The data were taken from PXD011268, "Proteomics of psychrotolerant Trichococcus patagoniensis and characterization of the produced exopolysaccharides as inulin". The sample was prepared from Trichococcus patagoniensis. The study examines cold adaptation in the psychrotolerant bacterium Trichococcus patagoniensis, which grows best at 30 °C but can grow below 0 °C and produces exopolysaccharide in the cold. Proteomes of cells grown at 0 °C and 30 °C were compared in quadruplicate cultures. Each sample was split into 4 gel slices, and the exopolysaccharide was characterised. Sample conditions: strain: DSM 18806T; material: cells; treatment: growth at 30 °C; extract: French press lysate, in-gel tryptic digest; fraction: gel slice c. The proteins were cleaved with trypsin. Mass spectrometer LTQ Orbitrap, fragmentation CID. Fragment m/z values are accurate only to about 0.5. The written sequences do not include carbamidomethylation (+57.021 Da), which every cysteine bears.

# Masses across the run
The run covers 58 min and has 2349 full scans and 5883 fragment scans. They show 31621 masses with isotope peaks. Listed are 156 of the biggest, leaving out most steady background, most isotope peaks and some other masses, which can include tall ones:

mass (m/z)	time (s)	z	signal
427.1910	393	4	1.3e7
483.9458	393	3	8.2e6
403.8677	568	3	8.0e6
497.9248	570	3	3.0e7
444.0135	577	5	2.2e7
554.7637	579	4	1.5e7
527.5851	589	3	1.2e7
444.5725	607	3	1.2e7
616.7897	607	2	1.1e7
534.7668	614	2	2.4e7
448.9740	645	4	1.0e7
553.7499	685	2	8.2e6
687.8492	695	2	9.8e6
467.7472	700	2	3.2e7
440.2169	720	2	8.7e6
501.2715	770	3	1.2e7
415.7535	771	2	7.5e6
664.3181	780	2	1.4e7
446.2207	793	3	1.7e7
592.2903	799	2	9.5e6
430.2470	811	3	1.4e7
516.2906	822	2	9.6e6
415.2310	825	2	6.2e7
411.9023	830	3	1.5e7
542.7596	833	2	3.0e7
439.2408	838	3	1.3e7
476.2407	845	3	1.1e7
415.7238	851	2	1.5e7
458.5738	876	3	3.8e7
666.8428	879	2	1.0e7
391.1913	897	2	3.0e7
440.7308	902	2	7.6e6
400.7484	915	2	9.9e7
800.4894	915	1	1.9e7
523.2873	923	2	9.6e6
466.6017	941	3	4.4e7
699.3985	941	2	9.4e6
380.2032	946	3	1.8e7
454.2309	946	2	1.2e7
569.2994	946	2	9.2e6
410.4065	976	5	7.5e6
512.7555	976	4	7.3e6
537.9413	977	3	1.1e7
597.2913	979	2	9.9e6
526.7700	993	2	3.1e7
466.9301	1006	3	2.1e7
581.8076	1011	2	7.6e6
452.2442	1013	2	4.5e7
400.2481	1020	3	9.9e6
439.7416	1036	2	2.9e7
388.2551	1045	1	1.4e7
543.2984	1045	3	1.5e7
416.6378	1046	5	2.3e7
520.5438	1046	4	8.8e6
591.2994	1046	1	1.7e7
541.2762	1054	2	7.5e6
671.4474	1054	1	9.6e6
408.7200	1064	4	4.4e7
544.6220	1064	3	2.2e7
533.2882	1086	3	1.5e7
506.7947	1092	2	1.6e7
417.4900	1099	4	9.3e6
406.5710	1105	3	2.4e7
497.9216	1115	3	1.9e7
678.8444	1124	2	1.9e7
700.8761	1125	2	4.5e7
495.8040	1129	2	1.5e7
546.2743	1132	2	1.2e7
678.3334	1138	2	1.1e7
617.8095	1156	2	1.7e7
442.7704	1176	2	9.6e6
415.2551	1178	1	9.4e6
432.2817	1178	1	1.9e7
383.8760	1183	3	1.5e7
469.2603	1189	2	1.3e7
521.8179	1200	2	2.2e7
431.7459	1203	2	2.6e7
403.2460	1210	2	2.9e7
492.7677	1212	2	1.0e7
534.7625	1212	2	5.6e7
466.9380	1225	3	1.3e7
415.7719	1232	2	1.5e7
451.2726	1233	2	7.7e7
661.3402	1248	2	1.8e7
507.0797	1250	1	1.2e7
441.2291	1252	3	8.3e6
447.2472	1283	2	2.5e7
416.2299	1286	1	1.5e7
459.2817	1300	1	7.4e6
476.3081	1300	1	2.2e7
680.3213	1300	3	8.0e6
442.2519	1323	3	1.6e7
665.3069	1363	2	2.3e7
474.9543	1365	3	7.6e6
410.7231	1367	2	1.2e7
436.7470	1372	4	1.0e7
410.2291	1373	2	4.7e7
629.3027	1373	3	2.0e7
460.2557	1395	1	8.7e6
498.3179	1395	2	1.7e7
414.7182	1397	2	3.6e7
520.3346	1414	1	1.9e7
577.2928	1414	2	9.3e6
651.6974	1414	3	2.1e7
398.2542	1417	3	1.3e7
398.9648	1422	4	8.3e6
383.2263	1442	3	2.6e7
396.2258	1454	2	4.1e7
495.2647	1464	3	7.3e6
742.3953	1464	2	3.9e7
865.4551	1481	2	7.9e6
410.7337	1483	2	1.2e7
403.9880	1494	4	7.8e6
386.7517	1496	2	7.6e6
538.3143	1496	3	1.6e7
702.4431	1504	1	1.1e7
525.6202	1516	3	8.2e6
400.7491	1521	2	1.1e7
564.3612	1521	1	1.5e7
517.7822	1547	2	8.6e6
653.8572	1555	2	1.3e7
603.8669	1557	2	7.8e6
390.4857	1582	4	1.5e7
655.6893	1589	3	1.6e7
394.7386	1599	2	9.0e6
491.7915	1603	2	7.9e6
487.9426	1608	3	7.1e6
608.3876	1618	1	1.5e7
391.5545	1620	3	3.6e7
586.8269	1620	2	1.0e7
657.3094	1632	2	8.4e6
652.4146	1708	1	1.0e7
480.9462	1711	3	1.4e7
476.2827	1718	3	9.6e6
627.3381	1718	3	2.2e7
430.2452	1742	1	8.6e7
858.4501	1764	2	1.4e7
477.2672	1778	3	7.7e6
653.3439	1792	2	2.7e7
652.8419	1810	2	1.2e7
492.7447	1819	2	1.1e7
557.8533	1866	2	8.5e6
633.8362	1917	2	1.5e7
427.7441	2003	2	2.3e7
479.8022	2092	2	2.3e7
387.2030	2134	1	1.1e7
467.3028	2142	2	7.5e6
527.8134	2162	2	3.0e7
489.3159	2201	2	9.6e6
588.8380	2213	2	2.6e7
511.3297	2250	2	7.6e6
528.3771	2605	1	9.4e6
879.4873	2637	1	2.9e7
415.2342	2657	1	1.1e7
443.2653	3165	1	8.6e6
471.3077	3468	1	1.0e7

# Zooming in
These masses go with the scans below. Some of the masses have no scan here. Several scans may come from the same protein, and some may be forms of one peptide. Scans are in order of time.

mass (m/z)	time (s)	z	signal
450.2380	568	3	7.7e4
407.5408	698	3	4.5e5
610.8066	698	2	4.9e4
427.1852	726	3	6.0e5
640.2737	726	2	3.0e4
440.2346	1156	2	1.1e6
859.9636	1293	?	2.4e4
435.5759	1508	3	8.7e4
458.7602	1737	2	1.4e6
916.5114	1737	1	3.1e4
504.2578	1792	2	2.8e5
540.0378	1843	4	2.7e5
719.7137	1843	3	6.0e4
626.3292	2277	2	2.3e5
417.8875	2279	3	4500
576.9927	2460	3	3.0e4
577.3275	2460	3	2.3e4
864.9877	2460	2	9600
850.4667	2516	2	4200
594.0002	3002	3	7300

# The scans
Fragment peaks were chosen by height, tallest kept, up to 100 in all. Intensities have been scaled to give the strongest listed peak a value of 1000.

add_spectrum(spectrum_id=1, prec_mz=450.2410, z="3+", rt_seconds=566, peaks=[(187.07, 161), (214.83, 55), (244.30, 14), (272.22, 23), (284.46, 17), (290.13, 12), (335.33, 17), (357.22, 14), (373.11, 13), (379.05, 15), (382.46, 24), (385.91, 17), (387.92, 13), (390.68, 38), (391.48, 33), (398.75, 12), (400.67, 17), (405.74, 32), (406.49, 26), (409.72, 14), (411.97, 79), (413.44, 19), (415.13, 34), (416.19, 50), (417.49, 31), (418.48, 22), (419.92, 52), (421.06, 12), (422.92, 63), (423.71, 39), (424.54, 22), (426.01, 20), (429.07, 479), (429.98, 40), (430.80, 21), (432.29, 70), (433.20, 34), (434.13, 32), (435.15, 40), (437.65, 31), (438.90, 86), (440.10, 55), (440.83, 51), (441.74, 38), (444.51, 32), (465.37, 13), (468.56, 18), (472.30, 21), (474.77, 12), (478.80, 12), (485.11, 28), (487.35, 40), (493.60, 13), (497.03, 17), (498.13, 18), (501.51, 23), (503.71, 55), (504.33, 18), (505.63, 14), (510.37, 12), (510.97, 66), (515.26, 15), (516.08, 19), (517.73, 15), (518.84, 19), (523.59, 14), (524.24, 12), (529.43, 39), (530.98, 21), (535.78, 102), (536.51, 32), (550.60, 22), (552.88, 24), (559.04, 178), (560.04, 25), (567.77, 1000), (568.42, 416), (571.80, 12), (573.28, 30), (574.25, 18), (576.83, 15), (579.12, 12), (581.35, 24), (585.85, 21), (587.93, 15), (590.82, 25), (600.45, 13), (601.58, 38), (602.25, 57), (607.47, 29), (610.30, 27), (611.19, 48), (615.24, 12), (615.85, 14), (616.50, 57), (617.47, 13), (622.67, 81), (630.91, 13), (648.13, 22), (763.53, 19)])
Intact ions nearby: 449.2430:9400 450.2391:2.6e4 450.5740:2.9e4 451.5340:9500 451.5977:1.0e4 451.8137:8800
Marked peaks: 416.19 y3 +LRK, 487.35 y4 +A, 567.77 y9 2+, 485.11 b4, 559.04 y9-H2O 2+, 187.07 a2
Best match: DVNRTM[Oxidation]EALRK
Estimated confidence: confident, 99%
Protein: Putative dehydrogenase (C8U37_11045, A0A2T5IJY0)

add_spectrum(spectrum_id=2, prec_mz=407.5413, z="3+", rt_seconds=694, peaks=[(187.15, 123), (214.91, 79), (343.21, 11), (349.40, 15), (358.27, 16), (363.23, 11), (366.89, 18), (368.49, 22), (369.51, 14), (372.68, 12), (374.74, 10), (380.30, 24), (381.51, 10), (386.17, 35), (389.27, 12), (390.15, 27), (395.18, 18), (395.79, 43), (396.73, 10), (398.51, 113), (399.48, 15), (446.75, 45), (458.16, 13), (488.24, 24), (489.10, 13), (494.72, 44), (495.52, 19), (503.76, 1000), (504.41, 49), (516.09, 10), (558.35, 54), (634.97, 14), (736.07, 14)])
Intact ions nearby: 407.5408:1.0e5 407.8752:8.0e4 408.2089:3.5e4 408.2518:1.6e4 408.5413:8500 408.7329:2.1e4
Marked peaks: 488.24 y4, 368.49 y6 2+ +TM[Oxidation], 446.75 y7 2+ +R, 503.76 y8 2+ +N, 214.91 b2 +DV, 494.72 y8-H2O 2+, 187.15 a2
Best match: DVNRTM[Oxidation]EALR
Estimated confidence: confident, 99%
Protein: Putative dehydrogenase (C8U37_11045, A0A2T5IJY0)

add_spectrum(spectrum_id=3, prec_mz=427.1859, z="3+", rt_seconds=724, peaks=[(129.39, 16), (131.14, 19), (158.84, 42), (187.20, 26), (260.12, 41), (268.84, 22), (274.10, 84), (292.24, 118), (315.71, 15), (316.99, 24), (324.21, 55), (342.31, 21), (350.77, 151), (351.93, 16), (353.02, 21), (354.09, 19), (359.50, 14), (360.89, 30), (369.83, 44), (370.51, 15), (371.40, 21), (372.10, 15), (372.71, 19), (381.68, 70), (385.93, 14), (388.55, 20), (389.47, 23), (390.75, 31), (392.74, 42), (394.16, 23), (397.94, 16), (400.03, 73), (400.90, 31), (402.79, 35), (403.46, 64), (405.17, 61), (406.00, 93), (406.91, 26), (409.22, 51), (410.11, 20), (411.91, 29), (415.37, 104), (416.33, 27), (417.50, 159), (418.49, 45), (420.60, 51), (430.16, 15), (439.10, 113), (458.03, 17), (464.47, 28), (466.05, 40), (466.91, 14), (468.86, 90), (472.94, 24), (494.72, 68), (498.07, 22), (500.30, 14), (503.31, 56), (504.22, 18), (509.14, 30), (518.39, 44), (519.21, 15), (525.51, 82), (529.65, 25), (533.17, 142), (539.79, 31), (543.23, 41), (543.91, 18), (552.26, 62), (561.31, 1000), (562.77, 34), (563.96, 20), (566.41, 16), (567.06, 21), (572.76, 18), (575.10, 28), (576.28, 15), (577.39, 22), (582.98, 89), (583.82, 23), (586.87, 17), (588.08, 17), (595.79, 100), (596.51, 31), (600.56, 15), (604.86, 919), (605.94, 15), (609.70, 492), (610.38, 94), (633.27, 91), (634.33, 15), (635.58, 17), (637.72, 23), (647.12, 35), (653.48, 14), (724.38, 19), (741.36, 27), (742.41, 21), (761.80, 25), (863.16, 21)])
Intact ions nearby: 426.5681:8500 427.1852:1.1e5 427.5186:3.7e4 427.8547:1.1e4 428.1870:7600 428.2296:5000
Marked peaks: 274.10 y2 +VR, 518.39 y4 +DE, 633.27 y5 +D, 390.75 y6 2+ +M[Oxidation], 533.17 y8 2+ +HF, 561.31 y9 2+ +G, 604.86 y10 2+ +S, 353.02 b4, 647.12 b6 +FM[Oxidation], 439.10 b8 2+ +DD, 595.79 y10-H2O 2+, 519.21 y4 13C, 634.33 y5 13C
Best match: ASGHFM[Oxidation]DDEVR
Estimated confidence: confident, 99%
Protein: Putative dehydrogenase (C8U37_11045, A0A2T5IJY0)

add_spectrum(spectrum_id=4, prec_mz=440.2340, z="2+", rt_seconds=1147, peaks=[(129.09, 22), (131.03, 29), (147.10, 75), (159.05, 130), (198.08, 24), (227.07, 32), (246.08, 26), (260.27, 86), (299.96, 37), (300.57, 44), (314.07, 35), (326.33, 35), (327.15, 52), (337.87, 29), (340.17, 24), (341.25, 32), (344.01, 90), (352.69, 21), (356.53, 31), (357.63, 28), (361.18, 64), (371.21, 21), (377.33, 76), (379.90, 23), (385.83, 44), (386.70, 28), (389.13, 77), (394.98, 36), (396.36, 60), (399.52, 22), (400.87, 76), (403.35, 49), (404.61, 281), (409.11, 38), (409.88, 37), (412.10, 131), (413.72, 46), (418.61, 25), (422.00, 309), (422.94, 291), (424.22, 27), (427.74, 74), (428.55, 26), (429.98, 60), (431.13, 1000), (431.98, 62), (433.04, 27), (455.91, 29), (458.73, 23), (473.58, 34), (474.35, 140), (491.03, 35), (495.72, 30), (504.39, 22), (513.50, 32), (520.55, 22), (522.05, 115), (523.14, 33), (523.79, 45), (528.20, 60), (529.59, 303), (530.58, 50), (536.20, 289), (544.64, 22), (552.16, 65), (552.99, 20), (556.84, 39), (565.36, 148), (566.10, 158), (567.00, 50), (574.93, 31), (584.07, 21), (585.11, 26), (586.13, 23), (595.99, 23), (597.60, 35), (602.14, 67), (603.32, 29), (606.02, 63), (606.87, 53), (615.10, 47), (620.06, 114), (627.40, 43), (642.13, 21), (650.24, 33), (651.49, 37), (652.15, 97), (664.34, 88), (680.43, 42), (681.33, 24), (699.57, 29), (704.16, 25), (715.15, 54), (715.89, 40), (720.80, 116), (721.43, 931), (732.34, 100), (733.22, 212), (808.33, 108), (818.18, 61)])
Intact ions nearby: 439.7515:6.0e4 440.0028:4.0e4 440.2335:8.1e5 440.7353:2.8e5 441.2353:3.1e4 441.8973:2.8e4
Marked peaks: 147.10 y1 +K, 260.27 y2 +I, 389.13 y3 +E, 536.20 y4 +F, 664.34 y5 +Q, 721.43 y6 +G, 808.33 y7 +S, 404.61 y7 2+, 159.05 b2 +AS, 344.01 b4 +GQ, 620.06 b6 +FE, 733.22 b7 +I, 198.08 b3-H2O, 602.14 b6-H2O, 131.03 a2, 431.13 p-H2O 2+, 603.32 b6-H2O 13C
Best match: ASGQFEIK
Estimated confidence: confident, 99%
Protein: Putative dehydrogenase (C8U37_11045, A0A2T5IJY0)

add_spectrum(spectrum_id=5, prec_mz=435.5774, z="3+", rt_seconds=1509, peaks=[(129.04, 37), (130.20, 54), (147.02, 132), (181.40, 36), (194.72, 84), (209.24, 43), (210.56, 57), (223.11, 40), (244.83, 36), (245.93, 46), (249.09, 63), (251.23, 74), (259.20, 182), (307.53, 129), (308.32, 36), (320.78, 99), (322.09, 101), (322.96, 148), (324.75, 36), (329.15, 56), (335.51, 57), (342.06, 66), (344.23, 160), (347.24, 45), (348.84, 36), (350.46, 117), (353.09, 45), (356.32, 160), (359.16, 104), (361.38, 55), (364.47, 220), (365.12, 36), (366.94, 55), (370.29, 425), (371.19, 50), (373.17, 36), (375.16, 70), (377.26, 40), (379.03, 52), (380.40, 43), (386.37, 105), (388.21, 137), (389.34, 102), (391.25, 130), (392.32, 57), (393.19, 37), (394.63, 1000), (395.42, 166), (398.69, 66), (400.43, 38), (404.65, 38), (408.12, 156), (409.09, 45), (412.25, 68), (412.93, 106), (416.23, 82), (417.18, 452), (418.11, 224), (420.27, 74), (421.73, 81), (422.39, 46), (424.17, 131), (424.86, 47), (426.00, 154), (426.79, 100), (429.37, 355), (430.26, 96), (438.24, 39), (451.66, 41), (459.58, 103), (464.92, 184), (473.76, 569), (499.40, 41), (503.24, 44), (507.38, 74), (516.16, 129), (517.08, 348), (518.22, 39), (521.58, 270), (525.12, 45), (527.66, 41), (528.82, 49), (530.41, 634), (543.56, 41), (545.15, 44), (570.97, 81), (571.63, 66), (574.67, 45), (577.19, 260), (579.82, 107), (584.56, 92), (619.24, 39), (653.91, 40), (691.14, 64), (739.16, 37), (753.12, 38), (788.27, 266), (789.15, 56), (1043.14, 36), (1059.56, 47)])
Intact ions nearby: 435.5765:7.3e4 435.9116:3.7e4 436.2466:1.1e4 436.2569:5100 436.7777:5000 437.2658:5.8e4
Marked peaks: 147.02 y1 +K, 245.93 y2 +V, 359.16 y3 +L, 577.19 y5 +FA, 691.14 y6 +N, 788.27 y7 +P, 394.63 y7 2+, 459.58 y8 2+ +E, 527.66 y9 2+ +H, 584.56 y10 2+ +L, 388.21 b3 +HLH, 194.72 b3 2+, 517.08 b4 +E, 259.20 b4 2+, 307.53 b5 2+ +P, 364.47 b6 2+ +N, 438.24 b7 2+ +F, 473.76 b8 2+ +A, 530.41 b9 2+ +L, 579.82 b10 2+ +V, 223.11 a2, 518.22 b4 13C, 789.15 y7 13C
Best match: HLHEPNFALVK
Estimated confidence: confident, 99%
Protein: Putative dehydrogenase (C8U37_11045, A0A2T5IJY0)

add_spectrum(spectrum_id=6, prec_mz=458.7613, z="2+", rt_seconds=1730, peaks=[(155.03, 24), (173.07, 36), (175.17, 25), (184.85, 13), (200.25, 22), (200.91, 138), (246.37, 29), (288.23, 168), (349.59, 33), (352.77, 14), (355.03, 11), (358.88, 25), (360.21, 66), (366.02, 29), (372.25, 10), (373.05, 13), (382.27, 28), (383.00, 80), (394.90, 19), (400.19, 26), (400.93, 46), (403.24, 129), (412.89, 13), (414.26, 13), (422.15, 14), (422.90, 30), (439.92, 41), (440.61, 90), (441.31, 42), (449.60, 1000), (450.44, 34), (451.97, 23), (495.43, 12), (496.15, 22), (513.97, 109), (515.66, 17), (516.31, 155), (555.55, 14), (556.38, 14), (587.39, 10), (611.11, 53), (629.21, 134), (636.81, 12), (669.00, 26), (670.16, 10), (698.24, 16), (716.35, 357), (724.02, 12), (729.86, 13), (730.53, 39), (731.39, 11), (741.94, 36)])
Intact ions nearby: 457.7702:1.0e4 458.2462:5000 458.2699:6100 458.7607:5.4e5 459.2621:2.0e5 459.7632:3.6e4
Marked peaks: 175.17 y1 +R, 288.23 y2 +I, 403.24 y3 +D, 516.31 y4 +I, 716.35 y6 +SL, 200.91 b2 +AE, 400.93 b4 +SL, 513.97 b5 +I, 383.00 b4-H2O, 496.15 b5-H2O, 173.07 a2, 629.21 y5 or b6, 449.60 p-H2O 2+
Best match: AESLIDIR
Estimated confidence: confident, 99%
Protein: ATP synthase gamma chain (atpG, A0A2T5IN58)

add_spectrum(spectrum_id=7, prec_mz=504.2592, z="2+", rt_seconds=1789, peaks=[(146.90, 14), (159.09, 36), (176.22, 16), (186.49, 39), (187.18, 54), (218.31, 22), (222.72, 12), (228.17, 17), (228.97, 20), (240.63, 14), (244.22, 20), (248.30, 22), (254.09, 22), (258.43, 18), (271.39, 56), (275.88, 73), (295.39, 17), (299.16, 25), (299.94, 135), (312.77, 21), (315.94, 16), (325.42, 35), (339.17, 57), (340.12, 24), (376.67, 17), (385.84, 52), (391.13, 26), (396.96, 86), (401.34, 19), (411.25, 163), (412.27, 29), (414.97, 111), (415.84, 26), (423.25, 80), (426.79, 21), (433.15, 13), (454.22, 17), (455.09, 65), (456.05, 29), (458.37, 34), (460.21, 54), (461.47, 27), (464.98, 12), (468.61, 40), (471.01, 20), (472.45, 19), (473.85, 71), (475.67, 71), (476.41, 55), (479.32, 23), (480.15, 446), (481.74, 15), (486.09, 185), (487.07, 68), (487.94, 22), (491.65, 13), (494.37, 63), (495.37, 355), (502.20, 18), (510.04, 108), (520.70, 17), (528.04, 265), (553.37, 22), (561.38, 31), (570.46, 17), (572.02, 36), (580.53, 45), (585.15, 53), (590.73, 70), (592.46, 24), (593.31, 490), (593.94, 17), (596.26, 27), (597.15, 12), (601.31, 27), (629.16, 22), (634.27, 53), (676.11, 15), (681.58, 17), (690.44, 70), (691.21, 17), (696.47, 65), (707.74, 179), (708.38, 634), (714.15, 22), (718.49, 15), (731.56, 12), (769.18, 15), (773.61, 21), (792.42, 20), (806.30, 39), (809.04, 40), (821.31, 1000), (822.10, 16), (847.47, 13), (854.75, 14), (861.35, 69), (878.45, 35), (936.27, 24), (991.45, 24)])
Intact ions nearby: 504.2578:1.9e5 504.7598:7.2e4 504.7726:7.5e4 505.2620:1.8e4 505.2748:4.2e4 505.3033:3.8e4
Marked peaks: 423.25 y3 +FEK, 480.15 y4 +G, 593.31 y5 +L, 708.38 y6 +D, 821.31 y7 +I, 411.25 y7 2+, 936.27 y8 +D, 299.94 b3 +ADI, 414.97 b4 +D, 528.04 b5 +L, 585.15 b6 +G, 861.35 b8 +FE, 396.96 b4-H2O, 510.04 b5-H2O, 714.15 b7-H2O, 159.09 a2, 495.37 p-H2O 2+, 415.84 b4 13C
Best match: ADIDLGFEK
Estimated confidence: confident, 99%
Protein: Flotillin-like protein FloA (floA, A0A2T5IAC3)

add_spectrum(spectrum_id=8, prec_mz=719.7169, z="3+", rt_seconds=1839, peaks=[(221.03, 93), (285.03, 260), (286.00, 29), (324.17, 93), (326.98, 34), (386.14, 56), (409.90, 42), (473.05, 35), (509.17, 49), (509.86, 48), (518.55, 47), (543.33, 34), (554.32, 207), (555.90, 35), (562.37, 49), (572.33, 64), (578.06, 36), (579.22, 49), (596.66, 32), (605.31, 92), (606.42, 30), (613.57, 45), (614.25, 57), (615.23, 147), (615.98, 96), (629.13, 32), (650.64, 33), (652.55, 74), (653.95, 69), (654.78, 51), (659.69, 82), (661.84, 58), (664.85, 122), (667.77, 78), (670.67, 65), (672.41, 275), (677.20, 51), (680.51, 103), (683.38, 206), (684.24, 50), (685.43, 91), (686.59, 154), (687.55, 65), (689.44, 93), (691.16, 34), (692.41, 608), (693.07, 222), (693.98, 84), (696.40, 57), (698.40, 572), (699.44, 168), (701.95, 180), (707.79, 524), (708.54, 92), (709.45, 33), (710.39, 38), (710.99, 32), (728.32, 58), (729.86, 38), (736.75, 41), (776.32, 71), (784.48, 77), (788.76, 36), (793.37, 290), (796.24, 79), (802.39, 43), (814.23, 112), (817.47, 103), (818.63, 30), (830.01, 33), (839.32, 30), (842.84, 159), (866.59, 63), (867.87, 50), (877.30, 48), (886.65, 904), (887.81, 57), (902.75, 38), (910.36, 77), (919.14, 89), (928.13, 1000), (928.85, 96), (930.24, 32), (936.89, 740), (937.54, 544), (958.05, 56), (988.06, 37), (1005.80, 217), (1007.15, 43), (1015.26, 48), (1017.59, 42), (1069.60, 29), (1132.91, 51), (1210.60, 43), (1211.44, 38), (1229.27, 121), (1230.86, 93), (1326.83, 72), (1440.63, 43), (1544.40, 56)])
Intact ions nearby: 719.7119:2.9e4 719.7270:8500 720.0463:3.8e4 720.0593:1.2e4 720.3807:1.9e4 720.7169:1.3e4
Marked peaks: 817.47 y7, 1017.59 y9 +SI, 509.17 y9 2+, 615.23 y11 2+ +PD, 672.41 y12 2+ +N, 736.75 y13 2+ +E, 793.37 y14 2+ +L, 842.84 y15 2+ +V, 886.65 y16 2+ +S, 936.89 y17 2+ +T, 285.03 b2 +M[Oxidation]H, 386.14 b3 +T, 473.05 b4 +S, 572.33 b5 +V, 685.43 b6 +L, 814.23 b7 +E, 614.25 b11 2+, 796.24 b7-H2O, 910.36 b8-H2O, 605.31 b11-H2O 2+, 928.13 b8 or y17-H2O 2+, 1005.80 y18 2+ or b18 2+, 818.63 y7 13C
Best match: M[Oxidation]HTSVLENPDSISQTILKK
Estimated confidence: confident, 99%
Protein: Flotillin-like protein FloA (floA, A0A2T5IAC3)

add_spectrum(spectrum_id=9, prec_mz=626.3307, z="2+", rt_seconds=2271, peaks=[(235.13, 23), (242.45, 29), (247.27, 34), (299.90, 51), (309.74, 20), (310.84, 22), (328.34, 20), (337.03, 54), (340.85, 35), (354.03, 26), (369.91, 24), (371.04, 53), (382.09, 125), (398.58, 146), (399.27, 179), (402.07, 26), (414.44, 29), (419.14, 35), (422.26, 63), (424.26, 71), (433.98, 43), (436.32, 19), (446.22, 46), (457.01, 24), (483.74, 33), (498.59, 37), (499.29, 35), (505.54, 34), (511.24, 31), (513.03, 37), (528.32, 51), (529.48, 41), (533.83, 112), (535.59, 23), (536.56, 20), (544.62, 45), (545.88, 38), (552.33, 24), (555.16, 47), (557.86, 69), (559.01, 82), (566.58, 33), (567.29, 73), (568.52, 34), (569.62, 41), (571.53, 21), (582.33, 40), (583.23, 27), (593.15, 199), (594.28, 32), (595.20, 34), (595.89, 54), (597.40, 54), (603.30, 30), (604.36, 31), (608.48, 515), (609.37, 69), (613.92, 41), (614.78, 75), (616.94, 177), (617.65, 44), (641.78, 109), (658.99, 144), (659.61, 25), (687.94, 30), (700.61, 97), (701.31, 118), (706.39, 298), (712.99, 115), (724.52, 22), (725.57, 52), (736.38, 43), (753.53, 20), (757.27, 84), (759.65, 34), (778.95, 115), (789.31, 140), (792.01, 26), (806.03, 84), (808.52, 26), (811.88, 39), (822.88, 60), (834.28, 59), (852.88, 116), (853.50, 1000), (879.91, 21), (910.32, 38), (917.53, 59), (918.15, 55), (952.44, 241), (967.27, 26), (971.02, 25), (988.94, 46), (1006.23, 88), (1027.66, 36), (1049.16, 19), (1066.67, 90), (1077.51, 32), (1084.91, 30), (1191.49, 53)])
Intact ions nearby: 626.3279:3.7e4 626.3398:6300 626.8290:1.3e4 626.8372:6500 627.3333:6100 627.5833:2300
Marked peaks: 446.22 y4, 593.15 y5 +F, 706.39 y6 +L, 853.50 y7 +F, 952.44 y8 +V, 1066.67 y9 +N, 533.83 y9 2+, 399.27 b4, 1006.23 b9, 1077.51 b10 +A, 382.09 b4-NH3, 789.31 b7-NH3, 371.04 a4, 594.28 y5 13C
Best match: ANNVFLFEAAR
Estimated confidence: confident, 99%
Protein: Putative dehydrogenase (C8U37_11045, A0A2T5IJY0)

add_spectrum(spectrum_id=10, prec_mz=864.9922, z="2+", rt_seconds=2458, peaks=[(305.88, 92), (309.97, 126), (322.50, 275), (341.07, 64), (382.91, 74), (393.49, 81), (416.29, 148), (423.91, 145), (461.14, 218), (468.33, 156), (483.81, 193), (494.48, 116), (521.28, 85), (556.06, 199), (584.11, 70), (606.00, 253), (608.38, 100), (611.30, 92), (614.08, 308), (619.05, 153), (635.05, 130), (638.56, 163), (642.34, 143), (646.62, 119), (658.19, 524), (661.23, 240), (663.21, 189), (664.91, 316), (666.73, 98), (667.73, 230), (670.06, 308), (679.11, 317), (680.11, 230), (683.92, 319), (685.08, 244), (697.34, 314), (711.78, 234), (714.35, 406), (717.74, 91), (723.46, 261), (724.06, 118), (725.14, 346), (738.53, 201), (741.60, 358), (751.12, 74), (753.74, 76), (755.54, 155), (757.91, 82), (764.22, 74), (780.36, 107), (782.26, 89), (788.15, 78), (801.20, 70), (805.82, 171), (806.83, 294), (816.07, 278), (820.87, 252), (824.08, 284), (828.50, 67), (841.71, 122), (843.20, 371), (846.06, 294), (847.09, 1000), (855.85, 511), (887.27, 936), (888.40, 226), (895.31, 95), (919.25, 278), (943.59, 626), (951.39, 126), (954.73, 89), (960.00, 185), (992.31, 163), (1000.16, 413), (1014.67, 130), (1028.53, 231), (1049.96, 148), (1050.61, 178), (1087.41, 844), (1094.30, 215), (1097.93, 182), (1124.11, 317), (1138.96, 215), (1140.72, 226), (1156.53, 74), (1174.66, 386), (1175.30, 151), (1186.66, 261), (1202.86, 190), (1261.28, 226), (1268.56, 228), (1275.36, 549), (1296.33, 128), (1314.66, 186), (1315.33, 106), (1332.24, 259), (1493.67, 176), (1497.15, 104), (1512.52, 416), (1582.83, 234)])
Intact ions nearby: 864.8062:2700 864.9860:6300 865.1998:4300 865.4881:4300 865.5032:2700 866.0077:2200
Marked peaks: 461.14 y5, 679.11 y7 +AF, 816.07 y8 +H, 887.27 y9 +A, 1000.16 y10 +I, 1087.41 y11 +S, 1174.66 y12 +S, 1275.36 y13 +T, 666.73 y14 2+ +G, 723.46 y15 2+ +I, 642.34 b7, 1268.56 b13, 670.06 b14 2+ +A, 1156.53 y12-H2O, 895.31 b10-H2O, 1493.67 b16-H2O, 614.08 a7, 661.23 y7-H2O or b14-H2O 2+, 855.85 p-H2O 2+, 888.40 y9 13C
Best match: LGIIGTSSIAHAFATAAK
Estimated confidence: confident, 99%
Protein: Putative dehydrogenase (C8U37_11045, A0A2T5IJY0)

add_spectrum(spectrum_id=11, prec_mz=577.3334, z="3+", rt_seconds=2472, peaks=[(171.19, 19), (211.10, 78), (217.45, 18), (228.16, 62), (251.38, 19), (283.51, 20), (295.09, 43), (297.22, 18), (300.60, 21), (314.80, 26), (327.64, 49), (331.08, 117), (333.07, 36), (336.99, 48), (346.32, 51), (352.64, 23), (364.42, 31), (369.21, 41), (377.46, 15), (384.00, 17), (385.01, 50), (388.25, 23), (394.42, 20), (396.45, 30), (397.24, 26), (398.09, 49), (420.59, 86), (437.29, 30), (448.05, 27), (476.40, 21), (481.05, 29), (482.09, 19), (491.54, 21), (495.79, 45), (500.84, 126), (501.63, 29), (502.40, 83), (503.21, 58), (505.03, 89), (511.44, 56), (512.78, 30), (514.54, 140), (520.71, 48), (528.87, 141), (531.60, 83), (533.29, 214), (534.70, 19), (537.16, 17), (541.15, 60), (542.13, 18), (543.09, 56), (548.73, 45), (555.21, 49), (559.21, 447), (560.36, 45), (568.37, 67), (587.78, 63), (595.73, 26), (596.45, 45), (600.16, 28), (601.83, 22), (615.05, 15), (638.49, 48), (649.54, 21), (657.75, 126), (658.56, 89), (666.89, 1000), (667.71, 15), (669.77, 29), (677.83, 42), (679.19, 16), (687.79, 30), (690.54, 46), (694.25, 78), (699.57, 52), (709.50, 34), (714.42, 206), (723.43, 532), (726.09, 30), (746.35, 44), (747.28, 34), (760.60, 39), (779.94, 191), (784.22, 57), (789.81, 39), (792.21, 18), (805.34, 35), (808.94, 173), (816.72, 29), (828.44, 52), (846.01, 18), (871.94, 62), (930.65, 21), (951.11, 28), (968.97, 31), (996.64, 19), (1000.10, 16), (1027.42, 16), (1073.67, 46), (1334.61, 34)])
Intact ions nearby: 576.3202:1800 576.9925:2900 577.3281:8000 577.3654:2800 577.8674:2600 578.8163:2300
Marked peaks: 500.84 y10 2+, 587.78 y12 2+ +SS, 638.49 y13 2+ +T, 666.89 y14 2+ +G, 723.43 y15 2+ +I, 779.94 y16 2+ +I, 808.94 y17 2+ +G, 555.21 b6, 657.75 y14-H2O 2+, 714.42 y15-H2O 2+, 514.54 y16-H2O 3+
Best match: LGIIGTSSIAHAFATAAK via the M+1 peak
Estimated confidence: confident, 99%
Protein: Putative dehydrogenase (C8U37_11045, A0A2T5IJY0)

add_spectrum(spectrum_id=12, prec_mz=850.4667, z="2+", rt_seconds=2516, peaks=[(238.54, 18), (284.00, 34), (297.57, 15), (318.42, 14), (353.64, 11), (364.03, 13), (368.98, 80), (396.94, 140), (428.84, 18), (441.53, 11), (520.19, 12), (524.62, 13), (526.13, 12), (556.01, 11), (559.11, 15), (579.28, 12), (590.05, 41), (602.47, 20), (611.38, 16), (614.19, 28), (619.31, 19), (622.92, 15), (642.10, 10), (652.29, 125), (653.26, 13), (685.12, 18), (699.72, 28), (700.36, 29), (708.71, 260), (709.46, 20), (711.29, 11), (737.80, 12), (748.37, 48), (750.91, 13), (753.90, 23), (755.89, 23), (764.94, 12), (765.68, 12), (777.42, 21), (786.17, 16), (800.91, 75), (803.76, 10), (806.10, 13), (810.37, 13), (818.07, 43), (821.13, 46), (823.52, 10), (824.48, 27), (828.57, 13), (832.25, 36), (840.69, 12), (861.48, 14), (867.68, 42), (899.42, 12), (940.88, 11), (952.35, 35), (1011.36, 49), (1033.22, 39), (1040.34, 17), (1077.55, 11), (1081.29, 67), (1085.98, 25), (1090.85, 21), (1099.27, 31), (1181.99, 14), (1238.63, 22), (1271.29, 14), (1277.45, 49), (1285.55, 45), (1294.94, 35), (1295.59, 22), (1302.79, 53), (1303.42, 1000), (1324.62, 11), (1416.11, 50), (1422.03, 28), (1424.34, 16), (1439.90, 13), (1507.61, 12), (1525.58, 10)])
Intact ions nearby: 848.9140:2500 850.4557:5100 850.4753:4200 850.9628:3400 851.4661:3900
Marked peaks: 748.37 y6, 1303.42 y11, 652.29 y11 2+, 708.71 y12 2+ +L, 800.91 y14 2+ +AI, 284.00 b3 +VAI, 396.94 b4 +L, 952.35 b9, 1081.29 b10 +E, 1295.59 b12 +TL, 1285.55 y11-H2O, 699.72 y12-H2O 2+, 821.13 b8-H2O, 1277.45 b12-H2O, 368.98 a4
Best match: VAILPEDTLETLETR
Estimated confidence: confident, 99%
Protein: Phosphoribosylglycinamide formyltransferase (purN, A0A2T5IIH3)

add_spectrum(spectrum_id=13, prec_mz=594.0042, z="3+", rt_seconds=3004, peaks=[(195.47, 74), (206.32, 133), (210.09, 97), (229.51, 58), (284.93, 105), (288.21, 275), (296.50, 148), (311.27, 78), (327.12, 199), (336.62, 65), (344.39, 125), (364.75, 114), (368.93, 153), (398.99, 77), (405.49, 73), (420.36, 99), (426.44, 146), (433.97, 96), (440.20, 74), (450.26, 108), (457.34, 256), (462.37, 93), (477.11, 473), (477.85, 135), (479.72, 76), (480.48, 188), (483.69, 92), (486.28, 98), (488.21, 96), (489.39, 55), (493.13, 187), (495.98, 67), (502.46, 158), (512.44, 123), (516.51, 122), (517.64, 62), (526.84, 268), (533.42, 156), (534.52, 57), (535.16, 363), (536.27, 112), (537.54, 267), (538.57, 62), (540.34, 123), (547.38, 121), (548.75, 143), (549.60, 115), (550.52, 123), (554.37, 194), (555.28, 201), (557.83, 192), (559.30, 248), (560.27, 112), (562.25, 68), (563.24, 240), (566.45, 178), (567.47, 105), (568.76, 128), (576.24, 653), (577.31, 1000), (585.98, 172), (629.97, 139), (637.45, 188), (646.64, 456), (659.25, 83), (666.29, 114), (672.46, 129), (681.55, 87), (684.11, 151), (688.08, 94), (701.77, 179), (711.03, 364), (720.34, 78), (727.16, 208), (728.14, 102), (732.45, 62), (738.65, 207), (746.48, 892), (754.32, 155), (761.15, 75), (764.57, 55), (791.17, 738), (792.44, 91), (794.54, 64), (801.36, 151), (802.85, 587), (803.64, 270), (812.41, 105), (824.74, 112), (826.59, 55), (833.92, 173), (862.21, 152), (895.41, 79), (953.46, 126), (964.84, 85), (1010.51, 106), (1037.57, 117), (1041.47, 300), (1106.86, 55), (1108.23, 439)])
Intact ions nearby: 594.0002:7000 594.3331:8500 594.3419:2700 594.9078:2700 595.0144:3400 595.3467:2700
Marked peaks: 288.21 y2 +LR, 488.21 y4 +EA, 559.30 y5 +A, 672.46 y6 +L, 336.62 y6 2+, 953.46 y9 +PLA, 477.11 y9 2+, 526.84 y10 2+ +V, 727.16 y14 2+, 791.17 y15 2+ +E, 1037.57 b10, 646.64 b13 2+ +ALA, 711.03 b14 2+ +E, 794.54 b16-H2O 2+, 560.27 y5 13C
Best match: VVEAEAEVPLALAEALR
Estimated confidence: confident, 99%
Protein: Flotillin-like protein FloA (floA, A0A2T5IAC3)

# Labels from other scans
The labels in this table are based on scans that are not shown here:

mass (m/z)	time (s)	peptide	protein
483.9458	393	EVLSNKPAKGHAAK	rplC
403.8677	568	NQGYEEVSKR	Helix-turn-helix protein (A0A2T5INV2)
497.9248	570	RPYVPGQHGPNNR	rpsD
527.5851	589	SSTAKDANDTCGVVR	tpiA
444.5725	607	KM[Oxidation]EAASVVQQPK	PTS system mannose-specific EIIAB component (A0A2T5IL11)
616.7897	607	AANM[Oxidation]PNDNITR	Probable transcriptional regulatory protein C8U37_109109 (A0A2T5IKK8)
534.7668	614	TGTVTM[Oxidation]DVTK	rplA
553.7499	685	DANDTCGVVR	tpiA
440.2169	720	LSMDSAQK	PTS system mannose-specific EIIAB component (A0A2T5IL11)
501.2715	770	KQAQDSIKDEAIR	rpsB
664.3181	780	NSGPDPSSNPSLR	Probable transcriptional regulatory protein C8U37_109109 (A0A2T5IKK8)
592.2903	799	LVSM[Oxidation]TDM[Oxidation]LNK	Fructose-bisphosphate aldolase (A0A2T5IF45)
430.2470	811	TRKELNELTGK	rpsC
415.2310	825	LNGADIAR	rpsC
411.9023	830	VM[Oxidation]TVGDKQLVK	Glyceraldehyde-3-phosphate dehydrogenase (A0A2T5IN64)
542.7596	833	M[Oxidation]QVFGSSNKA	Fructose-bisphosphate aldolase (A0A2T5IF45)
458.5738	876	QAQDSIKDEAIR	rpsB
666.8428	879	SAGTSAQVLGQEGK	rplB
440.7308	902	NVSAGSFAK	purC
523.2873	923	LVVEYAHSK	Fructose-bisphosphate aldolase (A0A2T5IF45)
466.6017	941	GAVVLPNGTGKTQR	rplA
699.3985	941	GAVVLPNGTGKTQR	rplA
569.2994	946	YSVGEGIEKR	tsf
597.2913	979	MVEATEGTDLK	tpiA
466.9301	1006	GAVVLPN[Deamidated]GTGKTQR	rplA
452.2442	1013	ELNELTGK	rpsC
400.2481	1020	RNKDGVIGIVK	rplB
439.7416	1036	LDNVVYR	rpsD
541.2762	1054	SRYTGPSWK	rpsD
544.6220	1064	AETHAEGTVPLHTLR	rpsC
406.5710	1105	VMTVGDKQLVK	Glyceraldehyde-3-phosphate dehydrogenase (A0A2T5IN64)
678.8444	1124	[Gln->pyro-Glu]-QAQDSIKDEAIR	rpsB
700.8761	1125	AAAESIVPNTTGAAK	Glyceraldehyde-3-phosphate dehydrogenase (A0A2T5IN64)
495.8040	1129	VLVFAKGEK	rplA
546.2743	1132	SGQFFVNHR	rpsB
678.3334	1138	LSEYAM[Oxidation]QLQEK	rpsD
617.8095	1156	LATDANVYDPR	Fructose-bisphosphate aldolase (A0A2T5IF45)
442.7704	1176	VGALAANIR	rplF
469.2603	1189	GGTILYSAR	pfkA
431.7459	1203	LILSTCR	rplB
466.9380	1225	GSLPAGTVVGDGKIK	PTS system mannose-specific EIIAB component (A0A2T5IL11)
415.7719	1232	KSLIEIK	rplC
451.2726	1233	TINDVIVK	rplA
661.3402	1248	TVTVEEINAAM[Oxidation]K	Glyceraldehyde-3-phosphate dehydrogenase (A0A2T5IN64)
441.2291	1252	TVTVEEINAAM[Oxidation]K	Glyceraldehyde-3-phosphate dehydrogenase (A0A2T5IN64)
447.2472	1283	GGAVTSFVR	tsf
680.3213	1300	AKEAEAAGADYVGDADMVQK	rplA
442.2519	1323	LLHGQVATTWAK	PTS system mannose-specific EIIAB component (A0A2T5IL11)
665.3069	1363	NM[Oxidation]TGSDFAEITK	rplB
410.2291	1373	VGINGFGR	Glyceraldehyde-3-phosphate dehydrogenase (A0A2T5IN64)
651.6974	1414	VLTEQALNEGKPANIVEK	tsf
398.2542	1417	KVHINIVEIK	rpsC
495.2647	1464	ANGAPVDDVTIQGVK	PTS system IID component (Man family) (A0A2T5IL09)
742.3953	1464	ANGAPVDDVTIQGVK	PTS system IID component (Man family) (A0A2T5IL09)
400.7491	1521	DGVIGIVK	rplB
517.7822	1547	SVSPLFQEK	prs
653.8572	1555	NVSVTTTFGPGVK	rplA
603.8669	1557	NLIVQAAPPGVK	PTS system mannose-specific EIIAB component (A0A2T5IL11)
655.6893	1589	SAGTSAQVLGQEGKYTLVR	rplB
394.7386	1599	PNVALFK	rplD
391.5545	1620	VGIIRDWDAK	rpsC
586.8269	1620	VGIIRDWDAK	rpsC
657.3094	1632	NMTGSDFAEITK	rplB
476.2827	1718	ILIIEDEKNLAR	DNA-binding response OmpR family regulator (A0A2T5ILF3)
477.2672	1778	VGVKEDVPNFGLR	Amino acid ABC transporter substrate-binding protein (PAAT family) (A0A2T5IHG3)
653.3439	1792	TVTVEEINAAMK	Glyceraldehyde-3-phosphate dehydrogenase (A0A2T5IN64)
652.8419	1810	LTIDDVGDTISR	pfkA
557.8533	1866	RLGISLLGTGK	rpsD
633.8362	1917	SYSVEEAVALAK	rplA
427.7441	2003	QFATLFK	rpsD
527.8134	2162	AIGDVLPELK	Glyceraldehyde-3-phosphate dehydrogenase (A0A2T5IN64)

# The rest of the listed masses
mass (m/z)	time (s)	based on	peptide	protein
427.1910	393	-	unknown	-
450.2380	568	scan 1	DVNRTM[Oxidation]EALRK	Putative dehydrogenase (A0A2T5IJY0)
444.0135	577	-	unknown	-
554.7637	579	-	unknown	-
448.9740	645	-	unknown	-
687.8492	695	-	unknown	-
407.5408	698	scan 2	DVNRTM[Oxidation]EALR	Putative dehydrogenase (A0A2T5IJY0)
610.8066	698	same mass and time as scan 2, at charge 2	DVNRTM[Oxidation]EALR	Putative dehydrogenase (A0A2T5IJY0)
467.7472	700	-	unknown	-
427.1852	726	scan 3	ASGHFM[Oxidation]DDEVR	Putative dehydrogenase (A0A2T5IJY0)
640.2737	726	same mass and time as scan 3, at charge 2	ASGHFM[Oxidation]DDEVR	Putative dehydrogenase (A0A2T5IJY0)
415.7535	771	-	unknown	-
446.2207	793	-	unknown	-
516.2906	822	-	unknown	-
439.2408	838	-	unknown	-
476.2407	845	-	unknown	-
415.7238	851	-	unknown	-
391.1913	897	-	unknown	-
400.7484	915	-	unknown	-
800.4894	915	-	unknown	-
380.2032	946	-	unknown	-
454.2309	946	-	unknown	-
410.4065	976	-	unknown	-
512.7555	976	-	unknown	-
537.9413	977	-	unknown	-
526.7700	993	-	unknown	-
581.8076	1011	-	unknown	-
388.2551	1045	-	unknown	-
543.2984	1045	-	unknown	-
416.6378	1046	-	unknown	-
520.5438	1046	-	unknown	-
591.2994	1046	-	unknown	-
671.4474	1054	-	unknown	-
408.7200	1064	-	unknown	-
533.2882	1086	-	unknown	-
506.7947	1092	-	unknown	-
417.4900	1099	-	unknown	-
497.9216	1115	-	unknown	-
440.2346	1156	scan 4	ASGQFEIK	Putative dehydrogenase (A0A2T5IJY0)
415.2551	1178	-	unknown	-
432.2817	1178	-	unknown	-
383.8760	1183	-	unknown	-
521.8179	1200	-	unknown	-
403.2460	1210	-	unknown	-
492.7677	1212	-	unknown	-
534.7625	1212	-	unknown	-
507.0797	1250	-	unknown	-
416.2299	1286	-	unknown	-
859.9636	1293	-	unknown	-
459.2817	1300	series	probably an ethoxylated polymer, in a series with steps of C2H4O	-
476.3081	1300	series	probably an ethoxylated polymer, in a series with steps of C2H4O	-
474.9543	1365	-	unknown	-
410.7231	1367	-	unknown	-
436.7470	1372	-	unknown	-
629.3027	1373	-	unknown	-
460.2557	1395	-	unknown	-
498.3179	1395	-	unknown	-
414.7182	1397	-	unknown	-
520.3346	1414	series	probably an ethoxylated polymer, in a series with steps of C2H4O	-
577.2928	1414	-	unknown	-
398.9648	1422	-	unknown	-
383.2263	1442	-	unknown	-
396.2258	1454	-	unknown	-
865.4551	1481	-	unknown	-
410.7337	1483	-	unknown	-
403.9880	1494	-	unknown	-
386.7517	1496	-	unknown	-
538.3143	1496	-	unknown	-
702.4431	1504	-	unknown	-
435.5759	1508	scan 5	HLHEPNFALVK	Putative dehydrogenase (A0A2T5IJY0)
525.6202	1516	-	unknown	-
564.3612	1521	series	probably an ethoxylated polymer, in a series with steps of C2H4O	-
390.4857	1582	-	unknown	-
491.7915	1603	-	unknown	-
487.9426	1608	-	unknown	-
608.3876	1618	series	probably an ethoxylated polymer, in a series with steps of C2H4O	-
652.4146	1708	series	probably an ethoxylated polymer, in a series with steps of C2H4O	-
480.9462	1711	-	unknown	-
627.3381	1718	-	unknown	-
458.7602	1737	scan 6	AESLIDIR	atpG
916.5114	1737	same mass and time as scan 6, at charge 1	AESLIDIR	atpG
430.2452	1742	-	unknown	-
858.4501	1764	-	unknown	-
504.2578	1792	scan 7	ADIDLGFEK	floA
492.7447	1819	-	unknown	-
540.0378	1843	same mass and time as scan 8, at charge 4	M[Oxidation]HTSVLENPDSISQTILKK	floA
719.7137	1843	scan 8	M[Oxidation]HTSVLENPDSISQTILKK	floA
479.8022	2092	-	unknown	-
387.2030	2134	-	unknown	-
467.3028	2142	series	probably an ethoxylated polymer, in a series with steps of C2H4O	-
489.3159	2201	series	probably an ethoxylated polymer, in a series with steps of C2H4O	-
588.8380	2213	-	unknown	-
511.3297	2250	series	probably an ethoxylated polymer, in a series with steps of C2H4O	-
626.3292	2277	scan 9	ANNVFLFEAAR	Putative dehydrogenase (A0A2T5IJY0)
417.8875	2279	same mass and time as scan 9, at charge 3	ANNVFLFEAAR	Putative dehydrogenase (A0A2T5IJY0)
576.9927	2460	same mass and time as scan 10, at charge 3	LGIIGTSSIAHAFATAAK	Putative dehydrogenase (A0A2T5IJY0)
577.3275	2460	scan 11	LGIIGTSSIAHAFATAAK via the M+1 peak	Putative dehydrogenase (A0A2T5IJY0)
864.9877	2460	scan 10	LGIIGTSSIAHAFATAAK	Putative dehydrogenase (A0A2T5IJY0)
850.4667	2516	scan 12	VAILPEDTLETLETR	purN
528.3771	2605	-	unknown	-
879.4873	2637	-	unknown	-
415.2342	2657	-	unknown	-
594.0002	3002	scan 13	VVEAEAEVPLALAEALR	floA
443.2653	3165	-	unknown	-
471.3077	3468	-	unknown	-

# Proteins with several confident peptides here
- Scans 1, 2, 3, 4, 5, 9, 10 and 11: 7 peptides of Putative dehydrogenase (C8U37_11045, A0A2T5IJY0). These scans cover residues 4-29, 112-133, 275-285 and 312-322 of its 331 residues.
- Scans 7, 8 and 13: 3 peptides of Flotillin-like protein FloA (floA, A0A2T5IAC3). These scans cover residues 101-109, 189-207 and 276-292 of its 328 residues.